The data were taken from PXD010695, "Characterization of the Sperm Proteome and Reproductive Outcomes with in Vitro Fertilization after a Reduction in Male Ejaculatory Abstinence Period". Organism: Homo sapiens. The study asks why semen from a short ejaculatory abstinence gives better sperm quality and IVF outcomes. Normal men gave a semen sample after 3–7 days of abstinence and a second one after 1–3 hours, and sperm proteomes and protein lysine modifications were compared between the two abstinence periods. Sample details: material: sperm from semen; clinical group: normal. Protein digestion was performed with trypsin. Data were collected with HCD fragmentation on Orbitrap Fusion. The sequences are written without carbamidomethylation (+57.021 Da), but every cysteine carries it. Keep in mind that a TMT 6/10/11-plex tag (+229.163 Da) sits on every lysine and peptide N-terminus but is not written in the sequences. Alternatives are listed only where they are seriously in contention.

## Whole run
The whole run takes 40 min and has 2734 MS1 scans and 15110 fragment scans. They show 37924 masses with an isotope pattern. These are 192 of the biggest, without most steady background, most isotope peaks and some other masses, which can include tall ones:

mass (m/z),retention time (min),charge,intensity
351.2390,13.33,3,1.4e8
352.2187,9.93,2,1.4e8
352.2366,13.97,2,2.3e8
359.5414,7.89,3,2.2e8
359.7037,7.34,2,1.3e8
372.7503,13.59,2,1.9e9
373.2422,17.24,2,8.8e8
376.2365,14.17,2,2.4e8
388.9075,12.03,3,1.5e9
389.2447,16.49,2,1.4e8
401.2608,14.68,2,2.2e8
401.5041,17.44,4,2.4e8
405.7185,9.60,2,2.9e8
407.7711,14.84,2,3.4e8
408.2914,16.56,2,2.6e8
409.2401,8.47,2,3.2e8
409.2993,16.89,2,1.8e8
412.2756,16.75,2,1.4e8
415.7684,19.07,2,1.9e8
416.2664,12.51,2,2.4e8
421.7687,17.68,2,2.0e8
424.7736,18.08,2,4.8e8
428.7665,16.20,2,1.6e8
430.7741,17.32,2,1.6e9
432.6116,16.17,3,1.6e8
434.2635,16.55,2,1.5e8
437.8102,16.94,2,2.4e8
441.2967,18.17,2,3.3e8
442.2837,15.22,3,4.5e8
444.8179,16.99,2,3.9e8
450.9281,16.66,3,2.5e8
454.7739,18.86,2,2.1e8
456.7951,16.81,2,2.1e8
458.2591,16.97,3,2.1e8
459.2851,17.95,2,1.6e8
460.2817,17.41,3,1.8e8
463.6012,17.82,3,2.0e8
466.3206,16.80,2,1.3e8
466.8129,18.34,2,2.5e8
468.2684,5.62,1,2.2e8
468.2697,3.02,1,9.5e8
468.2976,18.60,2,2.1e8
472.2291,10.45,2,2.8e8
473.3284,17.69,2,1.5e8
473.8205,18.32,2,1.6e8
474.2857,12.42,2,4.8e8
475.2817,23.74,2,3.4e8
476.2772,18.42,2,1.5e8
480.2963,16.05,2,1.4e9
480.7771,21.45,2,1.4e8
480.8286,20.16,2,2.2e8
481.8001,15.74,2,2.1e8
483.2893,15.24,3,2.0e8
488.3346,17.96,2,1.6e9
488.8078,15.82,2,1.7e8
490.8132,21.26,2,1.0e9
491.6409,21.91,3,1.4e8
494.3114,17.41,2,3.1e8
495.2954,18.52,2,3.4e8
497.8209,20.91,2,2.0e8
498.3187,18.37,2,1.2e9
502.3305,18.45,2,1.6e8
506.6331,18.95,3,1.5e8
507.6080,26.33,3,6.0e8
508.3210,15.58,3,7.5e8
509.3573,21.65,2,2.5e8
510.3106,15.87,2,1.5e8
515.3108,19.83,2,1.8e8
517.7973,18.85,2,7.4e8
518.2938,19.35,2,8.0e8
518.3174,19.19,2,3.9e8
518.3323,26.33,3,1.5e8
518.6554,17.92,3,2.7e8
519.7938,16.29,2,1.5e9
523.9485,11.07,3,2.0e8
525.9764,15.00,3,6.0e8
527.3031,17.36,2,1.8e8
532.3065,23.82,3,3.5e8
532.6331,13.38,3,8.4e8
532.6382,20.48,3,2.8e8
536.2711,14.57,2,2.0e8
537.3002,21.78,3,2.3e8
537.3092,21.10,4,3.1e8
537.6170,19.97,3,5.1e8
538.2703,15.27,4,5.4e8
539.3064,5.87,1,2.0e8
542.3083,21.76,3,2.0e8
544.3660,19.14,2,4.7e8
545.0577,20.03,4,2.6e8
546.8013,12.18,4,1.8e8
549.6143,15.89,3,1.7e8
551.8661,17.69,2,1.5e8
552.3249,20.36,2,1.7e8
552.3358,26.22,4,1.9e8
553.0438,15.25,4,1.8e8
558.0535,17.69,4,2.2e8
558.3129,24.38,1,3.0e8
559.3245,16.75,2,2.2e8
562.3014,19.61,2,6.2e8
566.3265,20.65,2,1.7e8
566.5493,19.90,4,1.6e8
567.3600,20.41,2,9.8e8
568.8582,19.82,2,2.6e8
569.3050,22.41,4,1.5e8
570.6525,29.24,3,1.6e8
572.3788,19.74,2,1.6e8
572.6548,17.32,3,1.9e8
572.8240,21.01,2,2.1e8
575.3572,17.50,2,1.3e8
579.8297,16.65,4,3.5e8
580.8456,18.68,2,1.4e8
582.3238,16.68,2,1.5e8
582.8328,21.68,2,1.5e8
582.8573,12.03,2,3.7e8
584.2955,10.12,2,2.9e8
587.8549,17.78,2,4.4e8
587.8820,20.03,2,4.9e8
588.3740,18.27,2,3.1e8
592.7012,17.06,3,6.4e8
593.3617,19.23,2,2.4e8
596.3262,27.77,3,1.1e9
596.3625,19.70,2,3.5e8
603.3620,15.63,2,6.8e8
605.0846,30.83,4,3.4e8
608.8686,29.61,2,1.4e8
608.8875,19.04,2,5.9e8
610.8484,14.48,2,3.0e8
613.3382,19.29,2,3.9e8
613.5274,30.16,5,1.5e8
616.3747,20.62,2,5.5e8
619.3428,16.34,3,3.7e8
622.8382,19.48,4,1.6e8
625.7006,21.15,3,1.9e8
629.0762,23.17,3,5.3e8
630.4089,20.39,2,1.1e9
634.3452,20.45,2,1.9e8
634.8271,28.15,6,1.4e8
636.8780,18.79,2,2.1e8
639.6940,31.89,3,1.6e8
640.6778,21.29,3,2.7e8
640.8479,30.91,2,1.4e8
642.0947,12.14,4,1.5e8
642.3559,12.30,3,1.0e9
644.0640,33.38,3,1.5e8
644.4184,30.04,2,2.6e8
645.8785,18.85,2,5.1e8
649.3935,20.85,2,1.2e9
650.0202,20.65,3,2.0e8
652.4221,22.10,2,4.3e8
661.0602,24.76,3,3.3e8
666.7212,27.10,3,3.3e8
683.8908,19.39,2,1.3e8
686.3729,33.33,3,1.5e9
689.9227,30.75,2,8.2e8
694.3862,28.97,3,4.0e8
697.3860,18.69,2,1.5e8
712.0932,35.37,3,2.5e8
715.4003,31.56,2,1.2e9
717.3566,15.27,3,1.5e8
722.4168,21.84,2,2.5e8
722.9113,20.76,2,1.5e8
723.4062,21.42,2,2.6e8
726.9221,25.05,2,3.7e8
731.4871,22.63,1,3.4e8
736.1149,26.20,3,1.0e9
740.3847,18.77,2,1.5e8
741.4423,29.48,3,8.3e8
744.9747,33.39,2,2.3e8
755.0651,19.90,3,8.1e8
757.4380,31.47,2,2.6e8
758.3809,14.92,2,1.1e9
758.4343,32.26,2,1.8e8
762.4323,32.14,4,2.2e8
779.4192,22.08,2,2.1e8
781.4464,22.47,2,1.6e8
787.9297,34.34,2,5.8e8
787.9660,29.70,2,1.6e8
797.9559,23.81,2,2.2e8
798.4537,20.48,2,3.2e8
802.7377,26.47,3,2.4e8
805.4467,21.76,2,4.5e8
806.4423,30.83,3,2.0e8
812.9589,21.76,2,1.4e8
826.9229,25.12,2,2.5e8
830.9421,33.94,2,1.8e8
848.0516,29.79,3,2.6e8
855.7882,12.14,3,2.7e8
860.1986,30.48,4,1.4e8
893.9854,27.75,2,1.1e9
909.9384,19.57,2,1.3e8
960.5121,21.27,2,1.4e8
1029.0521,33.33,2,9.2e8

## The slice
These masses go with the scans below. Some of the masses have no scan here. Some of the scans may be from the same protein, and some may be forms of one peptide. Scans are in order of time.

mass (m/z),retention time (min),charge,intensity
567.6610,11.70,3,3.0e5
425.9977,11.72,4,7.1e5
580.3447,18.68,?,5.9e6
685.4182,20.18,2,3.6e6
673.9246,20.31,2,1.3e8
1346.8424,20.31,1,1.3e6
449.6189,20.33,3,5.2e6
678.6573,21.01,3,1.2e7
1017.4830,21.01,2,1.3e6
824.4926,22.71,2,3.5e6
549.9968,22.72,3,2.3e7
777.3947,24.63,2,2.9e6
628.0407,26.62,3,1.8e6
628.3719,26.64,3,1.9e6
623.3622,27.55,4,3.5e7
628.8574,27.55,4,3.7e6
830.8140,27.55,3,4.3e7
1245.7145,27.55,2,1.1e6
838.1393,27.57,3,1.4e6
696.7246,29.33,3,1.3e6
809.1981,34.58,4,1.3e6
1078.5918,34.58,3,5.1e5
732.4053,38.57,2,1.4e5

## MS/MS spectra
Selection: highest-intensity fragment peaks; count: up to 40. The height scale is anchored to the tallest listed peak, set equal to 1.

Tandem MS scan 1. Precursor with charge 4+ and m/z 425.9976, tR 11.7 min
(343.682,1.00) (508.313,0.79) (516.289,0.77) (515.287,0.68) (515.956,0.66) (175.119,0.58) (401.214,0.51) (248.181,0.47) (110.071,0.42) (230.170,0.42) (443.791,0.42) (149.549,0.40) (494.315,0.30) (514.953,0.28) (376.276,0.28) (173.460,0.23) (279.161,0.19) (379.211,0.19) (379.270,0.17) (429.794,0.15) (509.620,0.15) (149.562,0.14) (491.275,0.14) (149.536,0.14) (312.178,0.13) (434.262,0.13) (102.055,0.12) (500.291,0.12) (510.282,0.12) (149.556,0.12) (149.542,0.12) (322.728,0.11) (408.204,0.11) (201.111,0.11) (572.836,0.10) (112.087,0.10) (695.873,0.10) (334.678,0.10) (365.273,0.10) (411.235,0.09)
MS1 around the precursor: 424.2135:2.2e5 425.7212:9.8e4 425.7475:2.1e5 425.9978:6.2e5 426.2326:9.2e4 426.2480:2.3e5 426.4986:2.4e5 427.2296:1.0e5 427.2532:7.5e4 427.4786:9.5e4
Candidate sequences:
1. GKLEEQ(deam)RPER (99%)
From: Translationally-controlled tumor protein (TPT1, P13693)
Fragment matches:
mz,ion
175.119,y1
401.214,y3
201.111,y3^2
279.161,y4^2
343.682,y5^2
408.204,y6^2
322.728,b2^2
379.270,b3^2
443.791,b4^2
508.313,b5^2
572.836,b6^2
434.262,b7^3
509.620,b9^3
334.678,y5-18^2
102.055,immonium E
112.087,immonium R-17
230.170,intact tag

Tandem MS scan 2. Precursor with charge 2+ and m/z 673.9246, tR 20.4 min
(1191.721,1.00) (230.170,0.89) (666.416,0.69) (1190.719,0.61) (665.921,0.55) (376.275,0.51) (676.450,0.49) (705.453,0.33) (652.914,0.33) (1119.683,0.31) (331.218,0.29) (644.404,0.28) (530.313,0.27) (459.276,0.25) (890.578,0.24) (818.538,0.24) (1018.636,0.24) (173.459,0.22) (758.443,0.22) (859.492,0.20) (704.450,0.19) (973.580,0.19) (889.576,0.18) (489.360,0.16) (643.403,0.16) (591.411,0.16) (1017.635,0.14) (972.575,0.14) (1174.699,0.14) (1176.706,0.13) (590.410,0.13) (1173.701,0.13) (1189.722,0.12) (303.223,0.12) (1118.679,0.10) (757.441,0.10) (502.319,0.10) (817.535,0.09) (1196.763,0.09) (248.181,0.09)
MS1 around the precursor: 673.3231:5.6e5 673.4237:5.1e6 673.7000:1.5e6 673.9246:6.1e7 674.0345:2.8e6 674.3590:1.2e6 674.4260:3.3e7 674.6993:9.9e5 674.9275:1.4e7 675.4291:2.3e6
Candidate sequences:
1. TQALNTLK (99%)
From: Armadillo repeat-containing protein 12 (ARMC12, Q5T9G4)
Fragment matches:
mz,ion
376.275,y1
489.360,y2
590.410,y3
704.450,y4
817.535,y5
331.218,b1
459.276,b2
530.313,b3
643.403,b4
757.441,b5
303.223,a1
502.319,a3
230.170,intact tag

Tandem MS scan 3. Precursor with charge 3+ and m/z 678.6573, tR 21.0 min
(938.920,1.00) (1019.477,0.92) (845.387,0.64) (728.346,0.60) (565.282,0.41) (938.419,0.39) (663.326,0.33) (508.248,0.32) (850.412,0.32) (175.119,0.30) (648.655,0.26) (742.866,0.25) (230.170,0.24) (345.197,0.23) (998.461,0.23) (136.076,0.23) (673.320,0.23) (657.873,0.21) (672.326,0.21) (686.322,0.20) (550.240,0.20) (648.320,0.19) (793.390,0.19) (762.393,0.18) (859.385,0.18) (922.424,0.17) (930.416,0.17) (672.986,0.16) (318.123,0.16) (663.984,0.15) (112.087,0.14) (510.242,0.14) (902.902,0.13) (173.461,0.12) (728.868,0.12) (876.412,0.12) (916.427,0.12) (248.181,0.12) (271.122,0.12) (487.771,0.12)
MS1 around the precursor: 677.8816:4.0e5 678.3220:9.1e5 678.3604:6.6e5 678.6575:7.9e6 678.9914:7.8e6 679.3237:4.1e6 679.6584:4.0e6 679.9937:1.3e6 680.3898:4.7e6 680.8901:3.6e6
Candidate sequences:
1. DGYYMRPCVLTNCR (99%)
From: 4-trimethylaminobutyraldehyde dehydrogenase (ALDH9A1, P49189)
Fragment matches:
mz,ion
175.119,y1
550.240,y4
663.326,y5
762.393,y6
922.424,y7
1019.477,y8
510.242,y8^2
845.387,y13^2
345.197,b1
565.282,b3
728.346,b4
859.385,b5
508.248,b6^2
686.322,b9^2
742.866,b10^2
793.390,b11^2
850.412,b12^2
318.123,y2-17
998.461,b6-17
672.986,precursor-17^3
112.087,immonium R-17
136.076,immonium Y
230.170,intact tag
673.320,precursor-17^3+i

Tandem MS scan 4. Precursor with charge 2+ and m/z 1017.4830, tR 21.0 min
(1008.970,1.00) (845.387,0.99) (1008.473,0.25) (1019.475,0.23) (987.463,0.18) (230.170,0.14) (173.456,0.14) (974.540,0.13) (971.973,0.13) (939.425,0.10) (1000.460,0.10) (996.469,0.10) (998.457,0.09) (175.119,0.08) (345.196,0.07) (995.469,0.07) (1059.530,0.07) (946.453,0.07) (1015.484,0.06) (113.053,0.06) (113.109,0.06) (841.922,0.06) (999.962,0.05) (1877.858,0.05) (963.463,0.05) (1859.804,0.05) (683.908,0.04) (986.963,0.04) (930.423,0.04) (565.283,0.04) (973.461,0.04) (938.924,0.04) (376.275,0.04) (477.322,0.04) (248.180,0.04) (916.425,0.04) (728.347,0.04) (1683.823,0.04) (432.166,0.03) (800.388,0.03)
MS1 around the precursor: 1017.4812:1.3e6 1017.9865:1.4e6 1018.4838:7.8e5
The same neutral mass as scan 3, at another charge and at about the same time. Shared peaks include scan 3's b1, b3, b4, y1, y8 and y13^2.
Candidate sequences:
1. DGYYMRPCVLTNCR (90%)
From: 4-trimethylaminobutyraldehyde dehydrogenase (ALDH9A1, P49189)
Fragment matches:
mz,ion
175.119,y1
1019.475,y8
845.387,y13^2
345.196,b1
565.283,b3
728.347,b4
1015.484,b6
930.423,b13^2
432.166,y3-17
998.457,b6-17
1008.473,precursor-18^2
1008.970,precursor-17^2
230.170,intact tag

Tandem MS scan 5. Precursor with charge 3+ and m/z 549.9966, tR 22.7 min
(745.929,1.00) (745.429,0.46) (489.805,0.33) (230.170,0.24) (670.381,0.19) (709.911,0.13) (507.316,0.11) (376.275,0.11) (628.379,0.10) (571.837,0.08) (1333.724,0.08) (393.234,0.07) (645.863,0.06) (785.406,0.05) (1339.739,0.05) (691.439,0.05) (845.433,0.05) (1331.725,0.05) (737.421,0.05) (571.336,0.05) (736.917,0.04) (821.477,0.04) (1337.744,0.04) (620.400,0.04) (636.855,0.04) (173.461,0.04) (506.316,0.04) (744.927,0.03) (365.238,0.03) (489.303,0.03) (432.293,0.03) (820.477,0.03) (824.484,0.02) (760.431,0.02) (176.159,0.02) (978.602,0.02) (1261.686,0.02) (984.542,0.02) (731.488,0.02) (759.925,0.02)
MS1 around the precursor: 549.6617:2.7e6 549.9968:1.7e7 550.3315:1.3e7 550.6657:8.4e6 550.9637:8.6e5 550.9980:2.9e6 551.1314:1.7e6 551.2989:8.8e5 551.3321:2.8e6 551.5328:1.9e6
Candidate sequences:
1. YIKDYMK (99%)
From: Translationally-controlled tumor protein (TPT1, P13693) (or a close relative)
Fragment matches:
mz,ion
376.275,y1
507.316,y2
670.381,y3
785.406,y4
571.837,y5^2
628.379,y6^2
393.234,b1
506.316,b2
432.293,b3^2
978.602,b4
489.805,b4^2
571.336,b5^2
636.855,b6^2
489.303,y2-18
365.238,a1
230.170,intact tag

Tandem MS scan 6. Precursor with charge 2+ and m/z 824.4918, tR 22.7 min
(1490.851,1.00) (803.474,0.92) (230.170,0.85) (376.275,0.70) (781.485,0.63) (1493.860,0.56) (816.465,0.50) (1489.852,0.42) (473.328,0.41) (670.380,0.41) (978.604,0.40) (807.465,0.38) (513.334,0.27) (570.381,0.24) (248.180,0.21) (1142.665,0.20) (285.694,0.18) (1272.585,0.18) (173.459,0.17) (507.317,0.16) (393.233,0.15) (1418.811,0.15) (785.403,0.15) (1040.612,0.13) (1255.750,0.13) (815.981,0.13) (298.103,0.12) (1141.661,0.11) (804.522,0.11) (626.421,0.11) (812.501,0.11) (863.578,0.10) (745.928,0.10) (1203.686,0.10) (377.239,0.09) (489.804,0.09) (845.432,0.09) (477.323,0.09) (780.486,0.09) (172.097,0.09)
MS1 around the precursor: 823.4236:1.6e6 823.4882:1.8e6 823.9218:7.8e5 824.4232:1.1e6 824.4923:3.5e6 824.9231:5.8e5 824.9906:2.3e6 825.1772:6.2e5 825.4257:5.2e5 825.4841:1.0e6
The same neutral mass as scan 5, in a different charge state and at about the same time. Recurring here: scan 5's b1, b4, b4^2, y1, y2, y3 and y4.
Candidate sequences:
1. YIKDYMK (99%)
From: Translationally-controlled tumor protein (TPT1, P13693) (or a close relative)
Fragment matches:
mz,ion
376.275,y1
507.317,y2
670.380,y3
785.403,y4
1142.665,y5
1255.750,y6
393.233,b1
863.578,b3
978.604,b4
489.804,b4^2
1141.661,b5
815.981,precursor-17^2
230.170,intact tag

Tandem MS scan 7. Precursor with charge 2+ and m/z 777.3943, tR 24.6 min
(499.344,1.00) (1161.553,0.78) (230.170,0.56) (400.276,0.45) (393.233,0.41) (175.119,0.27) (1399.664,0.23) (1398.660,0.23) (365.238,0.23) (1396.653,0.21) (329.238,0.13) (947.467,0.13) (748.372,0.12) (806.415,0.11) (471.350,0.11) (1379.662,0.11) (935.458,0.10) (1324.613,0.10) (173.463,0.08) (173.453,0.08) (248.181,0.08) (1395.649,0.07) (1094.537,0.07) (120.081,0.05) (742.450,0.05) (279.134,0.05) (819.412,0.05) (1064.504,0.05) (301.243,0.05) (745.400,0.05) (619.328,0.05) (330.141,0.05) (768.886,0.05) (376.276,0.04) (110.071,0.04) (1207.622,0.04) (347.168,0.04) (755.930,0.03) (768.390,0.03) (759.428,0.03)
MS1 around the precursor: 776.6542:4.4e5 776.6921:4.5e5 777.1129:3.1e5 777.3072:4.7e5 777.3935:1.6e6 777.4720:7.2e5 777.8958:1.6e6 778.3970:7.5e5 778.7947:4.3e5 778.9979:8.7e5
Candidate sequences:
1. YPEEAQFLGDR (99%)
From: Adenylate kinase 9 (AK9, Q5TCS8)
Fragment matches:
mz,ion
175.119,y1
347.168,y3
806.415,y7
935.458,y8
1064.504,y9
1161.553,y10
393.233,b1
619.328,b3
748.372,b4
819.412,b5
947.467,b6
1094.537,b7
1207.622,b8
1379.662,b10
330.141,y3-17
365.238,a1
768.390,precursor-18^2
768.886,precursor-17^2
120.081,immonium F
230.170,intact tag

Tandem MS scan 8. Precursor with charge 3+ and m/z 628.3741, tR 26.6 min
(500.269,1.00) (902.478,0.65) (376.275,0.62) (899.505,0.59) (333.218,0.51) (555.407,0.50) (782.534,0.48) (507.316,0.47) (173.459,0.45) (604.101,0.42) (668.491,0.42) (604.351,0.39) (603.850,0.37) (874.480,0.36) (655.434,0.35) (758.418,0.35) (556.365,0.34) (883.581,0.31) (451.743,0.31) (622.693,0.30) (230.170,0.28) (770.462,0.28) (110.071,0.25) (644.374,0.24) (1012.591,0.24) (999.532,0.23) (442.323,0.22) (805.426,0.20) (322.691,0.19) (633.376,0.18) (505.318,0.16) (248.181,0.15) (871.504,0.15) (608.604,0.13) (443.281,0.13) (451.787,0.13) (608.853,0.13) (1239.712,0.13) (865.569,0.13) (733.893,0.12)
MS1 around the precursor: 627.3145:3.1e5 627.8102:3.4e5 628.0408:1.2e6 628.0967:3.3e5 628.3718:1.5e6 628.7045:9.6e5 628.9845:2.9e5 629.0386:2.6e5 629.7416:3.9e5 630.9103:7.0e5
Candidate sequences:
1. LVLINTPPGDQEK selected as M+1 (99%)
From: Putative hydroxypyruvate isomerase (HYI, Q5T013)
Fragment matches:
mz,ion
376.275,y1
505.318,y2
633.376,y3
805.426,y5
902.478,y6
451.743,y6^2
999.532,y7
500.269,y7^2
442.323,b2
555.407,b3
668.491,b4
782.534,b5
883.581,b6
865.569,b6-18
230.170,intact tag

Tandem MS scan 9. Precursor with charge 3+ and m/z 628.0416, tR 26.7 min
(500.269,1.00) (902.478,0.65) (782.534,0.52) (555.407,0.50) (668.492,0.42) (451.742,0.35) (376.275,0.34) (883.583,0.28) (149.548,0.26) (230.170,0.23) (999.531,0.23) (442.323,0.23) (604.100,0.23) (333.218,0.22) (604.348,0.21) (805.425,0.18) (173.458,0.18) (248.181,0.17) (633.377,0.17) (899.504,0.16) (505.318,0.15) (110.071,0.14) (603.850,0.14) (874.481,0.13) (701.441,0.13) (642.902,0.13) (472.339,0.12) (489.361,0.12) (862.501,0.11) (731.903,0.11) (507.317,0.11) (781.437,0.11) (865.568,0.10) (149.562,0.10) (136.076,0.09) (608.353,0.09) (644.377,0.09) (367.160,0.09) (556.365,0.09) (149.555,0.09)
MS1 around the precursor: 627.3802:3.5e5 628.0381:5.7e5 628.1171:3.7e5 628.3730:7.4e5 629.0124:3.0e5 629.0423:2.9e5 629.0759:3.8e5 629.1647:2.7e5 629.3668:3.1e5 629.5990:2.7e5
Candidate sequences:
1. LVLINTPPGDQEK (99%)
From: Putative hydroxypyruvate isomerase (HYI, Q5T013)
Fragment matches:
mz,ion
376.275,y1
505.318,y2
633.377,y3
805.425,y5
902.478,y6
451.742,y6^2
999.531,y7
500.269,y7^2
442.323,b2
555.407,b3
668.492,b4
782.534,b5
883.583,b6
865.568,b6-18
367.160,int. PPGD
230.170,intact tag

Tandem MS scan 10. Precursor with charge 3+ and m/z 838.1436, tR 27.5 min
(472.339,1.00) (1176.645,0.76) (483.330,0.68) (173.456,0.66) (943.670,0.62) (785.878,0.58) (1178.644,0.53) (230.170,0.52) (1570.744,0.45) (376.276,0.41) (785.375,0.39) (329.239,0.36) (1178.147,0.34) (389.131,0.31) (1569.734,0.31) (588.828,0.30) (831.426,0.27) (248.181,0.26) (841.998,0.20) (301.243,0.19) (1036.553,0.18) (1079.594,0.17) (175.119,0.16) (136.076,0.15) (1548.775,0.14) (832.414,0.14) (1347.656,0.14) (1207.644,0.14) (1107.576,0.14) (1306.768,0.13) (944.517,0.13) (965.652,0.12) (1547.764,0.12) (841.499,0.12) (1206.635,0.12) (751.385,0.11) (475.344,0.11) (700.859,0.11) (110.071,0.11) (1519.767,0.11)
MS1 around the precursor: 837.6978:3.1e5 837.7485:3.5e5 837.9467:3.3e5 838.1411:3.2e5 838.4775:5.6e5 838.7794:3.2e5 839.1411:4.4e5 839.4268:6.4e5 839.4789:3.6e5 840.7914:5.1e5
Candidate sequences:
1. VLCGGDIYVPEDPKLK with a sodium ion in place of a proton (+21.982 Da) (unlocalised) (40%)
From: 4-trimethylaminobutyraldehyde dehydrogenase (ALDH9A1, P49189), if the peptide is right
Fragment matches:
mz,ion
376.276,y1
943.670,y4
472.339,y4^2
1306.768,y7
841.499,y10^2
329.239,b1
831.426,b6
944.517,b7
1107.576,b8
1206.635,b9
1569.734,b12
301.243,a1
1178.644,a9
136.076,immonium Y
230.170,intact tag
841.998,y10^2+i
1207.644,b9+i
1570.744,b12+i

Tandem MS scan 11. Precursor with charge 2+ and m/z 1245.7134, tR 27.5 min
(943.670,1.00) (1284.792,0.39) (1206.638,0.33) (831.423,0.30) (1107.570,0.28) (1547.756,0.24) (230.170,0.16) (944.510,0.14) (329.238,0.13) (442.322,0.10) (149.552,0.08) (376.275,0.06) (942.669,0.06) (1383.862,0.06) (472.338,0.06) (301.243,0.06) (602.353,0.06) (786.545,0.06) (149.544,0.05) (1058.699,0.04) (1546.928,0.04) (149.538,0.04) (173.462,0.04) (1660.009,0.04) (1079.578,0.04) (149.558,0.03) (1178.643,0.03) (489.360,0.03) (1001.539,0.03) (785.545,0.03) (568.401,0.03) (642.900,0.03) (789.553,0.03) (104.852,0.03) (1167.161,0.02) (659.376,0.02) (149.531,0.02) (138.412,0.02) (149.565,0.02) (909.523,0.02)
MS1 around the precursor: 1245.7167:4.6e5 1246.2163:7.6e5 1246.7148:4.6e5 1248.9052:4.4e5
Candidate sequences:
1. VLCGGDIYVPEDPKLK (99%)
From: 4-trimethylaminobutyraldehyde dehydrogenase (ALDH9A1, P49189)
Fragment matches:
mz,ion
376.275,y1
489.360,y2
943.670,y4
1058.699,y5
1284.792,y7
1383.862,y8
1546.928,y9
1660.009,y10
329.238,b1
442.322,b2
602.353,b3
659.376,b4
831.423,b6
944.510,b7
1107.570,b8
1206.638,b9
1547.756,b12
1001.539,b14^2
472.338,y2-17
301.243,a1
1079.578,a8
1178.643,a9
568.401,int. PKL
909.523,int. PEDPKL
230.170,intact tag

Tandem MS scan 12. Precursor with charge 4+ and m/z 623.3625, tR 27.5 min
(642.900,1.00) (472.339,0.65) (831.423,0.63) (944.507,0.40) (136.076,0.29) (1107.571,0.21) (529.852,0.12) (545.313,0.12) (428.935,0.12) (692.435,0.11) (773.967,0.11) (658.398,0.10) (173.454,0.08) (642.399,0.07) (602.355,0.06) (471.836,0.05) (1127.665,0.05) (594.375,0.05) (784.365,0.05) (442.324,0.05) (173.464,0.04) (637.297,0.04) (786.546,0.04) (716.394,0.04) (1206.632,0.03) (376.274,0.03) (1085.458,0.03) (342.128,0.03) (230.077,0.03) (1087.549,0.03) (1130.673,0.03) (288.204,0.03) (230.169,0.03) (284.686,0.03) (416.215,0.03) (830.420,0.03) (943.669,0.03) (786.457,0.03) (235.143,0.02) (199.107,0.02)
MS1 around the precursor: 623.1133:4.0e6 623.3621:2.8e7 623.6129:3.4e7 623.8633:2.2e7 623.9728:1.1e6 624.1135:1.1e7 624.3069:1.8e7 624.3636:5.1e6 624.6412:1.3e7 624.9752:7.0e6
The same neutral mass as scan 11, in a different charge state and at about the same time. Recurring here: scan 11's b2, b3, b6, b7, b8, b9, y1 and y4.
Candidate sequences:
1. VLCGGDIYVPEDPKLK (99%)
From: 4-trimethylaminobutyraldehyde dehydrogenase (ALDH9A1, P49189)
Fragment matches:
mz,ion
376.274,y1
943.669,y4
472.339,y4^2
529.852,y5^2
594.375,y6^2
642.900,y7^2
428.935,y7^3
692.435,y8^2
773.967,y9^2
442.324,b2
602.355,b3
716.394,b5
831.423,b6
944.507,b7
1107.571,b8
1206.632,b9
230.077,int. GGD
342.128,int. PED
136.076,immonium Y
230.169,intact tag
Likely interfering peptide: DSLLQDGEFSM(ox)DLR, charge 3, m/z 624.31; its peaks: y2 288.204, b3 545.313, y5 637.297, b4 658.398, y6 784.365, b5 786.457, y9 1085.458, b8 1087.549

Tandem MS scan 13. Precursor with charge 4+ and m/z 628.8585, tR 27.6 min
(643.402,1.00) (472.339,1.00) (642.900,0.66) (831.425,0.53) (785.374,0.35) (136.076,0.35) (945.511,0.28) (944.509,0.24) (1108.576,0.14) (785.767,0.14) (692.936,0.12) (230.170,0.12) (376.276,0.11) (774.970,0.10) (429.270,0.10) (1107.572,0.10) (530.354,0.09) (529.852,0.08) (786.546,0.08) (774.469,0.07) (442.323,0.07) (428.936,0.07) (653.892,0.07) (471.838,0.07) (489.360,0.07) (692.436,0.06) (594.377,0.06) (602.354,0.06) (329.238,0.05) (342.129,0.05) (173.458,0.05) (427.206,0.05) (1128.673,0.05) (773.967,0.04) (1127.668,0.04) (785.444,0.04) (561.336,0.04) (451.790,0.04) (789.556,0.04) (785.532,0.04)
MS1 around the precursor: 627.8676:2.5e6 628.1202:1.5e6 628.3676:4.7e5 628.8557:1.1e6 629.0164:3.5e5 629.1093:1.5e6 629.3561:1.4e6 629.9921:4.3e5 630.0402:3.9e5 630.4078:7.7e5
Candidate sequences: no confident match

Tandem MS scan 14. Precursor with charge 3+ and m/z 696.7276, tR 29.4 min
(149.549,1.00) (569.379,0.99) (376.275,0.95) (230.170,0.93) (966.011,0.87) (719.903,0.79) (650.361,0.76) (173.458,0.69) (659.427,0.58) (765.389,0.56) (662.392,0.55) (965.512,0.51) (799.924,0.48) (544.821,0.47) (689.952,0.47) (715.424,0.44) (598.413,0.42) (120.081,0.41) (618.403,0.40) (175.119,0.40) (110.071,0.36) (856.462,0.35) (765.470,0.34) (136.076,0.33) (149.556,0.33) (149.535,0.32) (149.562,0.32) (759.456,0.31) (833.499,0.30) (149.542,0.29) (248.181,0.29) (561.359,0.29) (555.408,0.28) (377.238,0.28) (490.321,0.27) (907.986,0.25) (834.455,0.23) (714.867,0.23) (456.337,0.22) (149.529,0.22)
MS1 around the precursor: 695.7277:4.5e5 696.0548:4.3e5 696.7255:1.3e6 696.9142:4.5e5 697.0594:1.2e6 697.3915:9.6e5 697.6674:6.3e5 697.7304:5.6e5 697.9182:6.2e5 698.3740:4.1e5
Candidate sequences: no confident match

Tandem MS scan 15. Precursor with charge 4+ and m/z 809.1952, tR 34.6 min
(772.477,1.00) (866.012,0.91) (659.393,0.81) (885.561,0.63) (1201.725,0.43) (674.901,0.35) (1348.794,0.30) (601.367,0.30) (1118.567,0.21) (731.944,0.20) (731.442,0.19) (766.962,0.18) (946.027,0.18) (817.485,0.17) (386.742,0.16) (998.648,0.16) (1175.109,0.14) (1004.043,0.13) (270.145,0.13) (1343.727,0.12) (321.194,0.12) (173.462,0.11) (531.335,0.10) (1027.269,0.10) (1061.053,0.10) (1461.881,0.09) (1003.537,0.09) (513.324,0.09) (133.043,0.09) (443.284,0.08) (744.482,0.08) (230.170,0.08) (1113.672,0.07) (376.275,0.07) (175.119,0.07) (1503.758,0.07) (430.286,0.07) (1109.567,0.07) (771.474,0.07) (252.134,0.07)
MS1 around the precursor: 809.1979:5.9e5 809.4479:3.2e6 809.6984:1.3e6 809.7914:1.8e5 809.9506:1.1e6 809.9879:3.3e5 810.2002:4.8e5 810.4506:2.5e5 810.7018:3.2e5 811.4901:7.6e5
Candidate sequences:
1. SLTQLLLDDDCPTAIFPSKPFLQR (99%)
From: Choline transporter-like protein 5 (SLC44A5, Q8NCS7)
Fragment matches:
mz,ion
175.119,y1
1201.725,y8
601.367,y8^2
1348.794,y9
674.901,y9^2
1461.881,y10
731.442,y10^2
766.962,y11^2
817.485,y12^2
866.012,y13^2
946.027,y14^2
1003.537,y15^2
1061.053,y16^2
1118.567,y17^2
1175.109,y18^2
430.286,b2
531.335,b3
659.393,b4
772.477,b5
885.561,b6
998.648,b7
1113.672,b8
1343.727,b10
1503.758,b11
1109.567,y17-18^2
513.324,b3-18
744.482,a5
252.134,int. PTA-18
270.145,int. PTA
133.043,immonium C(cam)
230.170,intact tag
731.944,y10^2+i
1004.043,y15^2+i

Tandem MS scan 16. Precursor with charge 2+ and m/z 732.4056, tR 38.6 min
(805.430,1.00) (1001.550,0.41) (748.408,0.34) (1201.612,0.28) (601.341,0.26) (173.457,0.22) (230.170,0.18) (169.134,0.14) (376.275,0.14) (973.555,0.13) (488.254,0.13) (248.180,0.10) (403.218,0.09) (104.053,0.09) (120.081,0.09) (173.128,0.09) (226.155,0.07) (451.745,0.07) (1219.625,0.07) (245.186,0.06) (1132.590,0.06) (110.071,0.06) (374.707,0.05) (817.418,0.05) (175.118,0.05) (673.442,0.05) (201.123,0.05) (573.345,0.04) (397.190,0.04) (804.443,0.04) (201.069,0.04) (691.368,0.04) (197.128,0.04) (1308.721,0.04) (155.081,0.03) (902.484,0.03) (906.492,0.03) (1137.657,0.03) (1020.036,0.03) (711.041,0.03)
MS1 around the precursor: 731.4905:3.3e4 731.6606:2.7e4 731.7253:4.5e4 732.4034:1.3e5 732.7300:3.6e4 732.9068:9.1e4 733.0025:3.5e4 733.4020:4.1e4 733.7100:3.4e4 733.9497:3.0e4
Candidate sequences:
1. EEIFGPVMSIL (99%)
From: 4-trimethylaminobutyraldehyde dehydrogenase (ALDH9A1, P49189)
Fragment matches:
mz,ion
245.186,y2
488.254,b2
601.341,b3
748.408,b4
805.430,b5
902.484,b6
1001.550,b7
1132.590,b8
1219.625,b9
1201.612,b9-18
573.345,a3
973.555,a7
155.081,int. GP
169.134,int. PV-28
173.128,int. SI-28
197.128,int. PV
201.123,int. SI
104.053,immonium M
120.081,immonium F
230.170,intact tag

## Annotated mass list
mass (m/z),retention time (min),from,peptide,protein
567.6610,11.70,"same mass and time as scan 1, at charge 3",GKLEEQ(deam)RPER,TPT1
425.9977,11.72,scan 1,GKLEEQ(deam)RPER,TPT1
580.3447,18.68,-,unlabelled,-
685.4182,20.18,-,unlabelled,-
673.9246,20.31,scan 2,TQALNTLK,ARMC12
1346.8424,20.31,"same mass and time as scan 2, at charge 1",TQALNTLK,ARMC12
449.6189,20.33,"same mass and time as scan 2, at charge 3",TQALNTLK,ARMC12
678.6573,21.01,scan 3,DGYYMRPCVLTNCR,ALDH9A1
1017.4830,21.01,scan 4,DGYYMRPCVLTNCR,ALDH9A1
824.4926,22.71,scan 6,YIKDYMK,TPT1 (or a close relative)
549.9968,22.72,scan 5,YIKDYMK,TPT1 (or a close relative)
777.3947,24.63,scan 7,YPEEAQFLGDR,AK9
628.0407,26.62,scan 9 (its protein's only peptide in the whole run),LVLINTPPGDQEK,HYI (rests on one peptide)
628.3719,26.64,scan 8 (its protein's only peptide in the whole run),LVLINTPPGDQEK selected as M+1,HYI (rests on one peptide)
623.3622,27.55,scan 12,VLCGGDIYVPEDPKLK,ALDH9A1
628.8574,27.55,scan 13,unlabelled,-
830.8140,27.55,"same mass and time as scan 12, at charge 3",VLCGGDIYVPEDPKLK,ALDH9A1
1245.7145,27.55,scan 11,VLCGGDIYVPEDPKLK,ALDH9A1
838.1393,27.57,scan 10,VLCGGDIYVPEDPKLK with a sodium ion in place of a proton (+21.982 Da) (unlocalised) (only a guess),"ALDH9A1, if the peptide is right"
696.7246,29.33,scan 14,unlabelled,-
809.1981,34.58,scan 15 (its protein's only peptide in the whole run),SLTQLLLDDDCPTAIFPSKPFLQR,SLC44A5 (rests on one peptide)
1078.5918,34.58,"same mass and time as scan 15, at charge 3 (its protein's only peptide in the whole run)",SLTQLLLDDDCPTAIFPSKPFLQR,SLC44A5 (rests on one peptide)
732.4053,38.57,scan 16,EEIFGPVMSIL,ALDH9A1

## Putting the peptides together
- Scans 1, 5 and 6: 2 peptides of Translationally-controlled tumor protein (TPT1, P13693). These scans cover residues 91-97 and 101-110 of its 172 residues. 1 of the peptides could also come from a close relative.
- Scans 3, 4, 11, 12 and 16: 3 peptides of 4-trimethylaminobutyraldehyde dehydrogenase (ALDH9A1, P49189). These scans cover residues 353-382 and 390-400 of its 494 residues. Scan 10 may belong here too.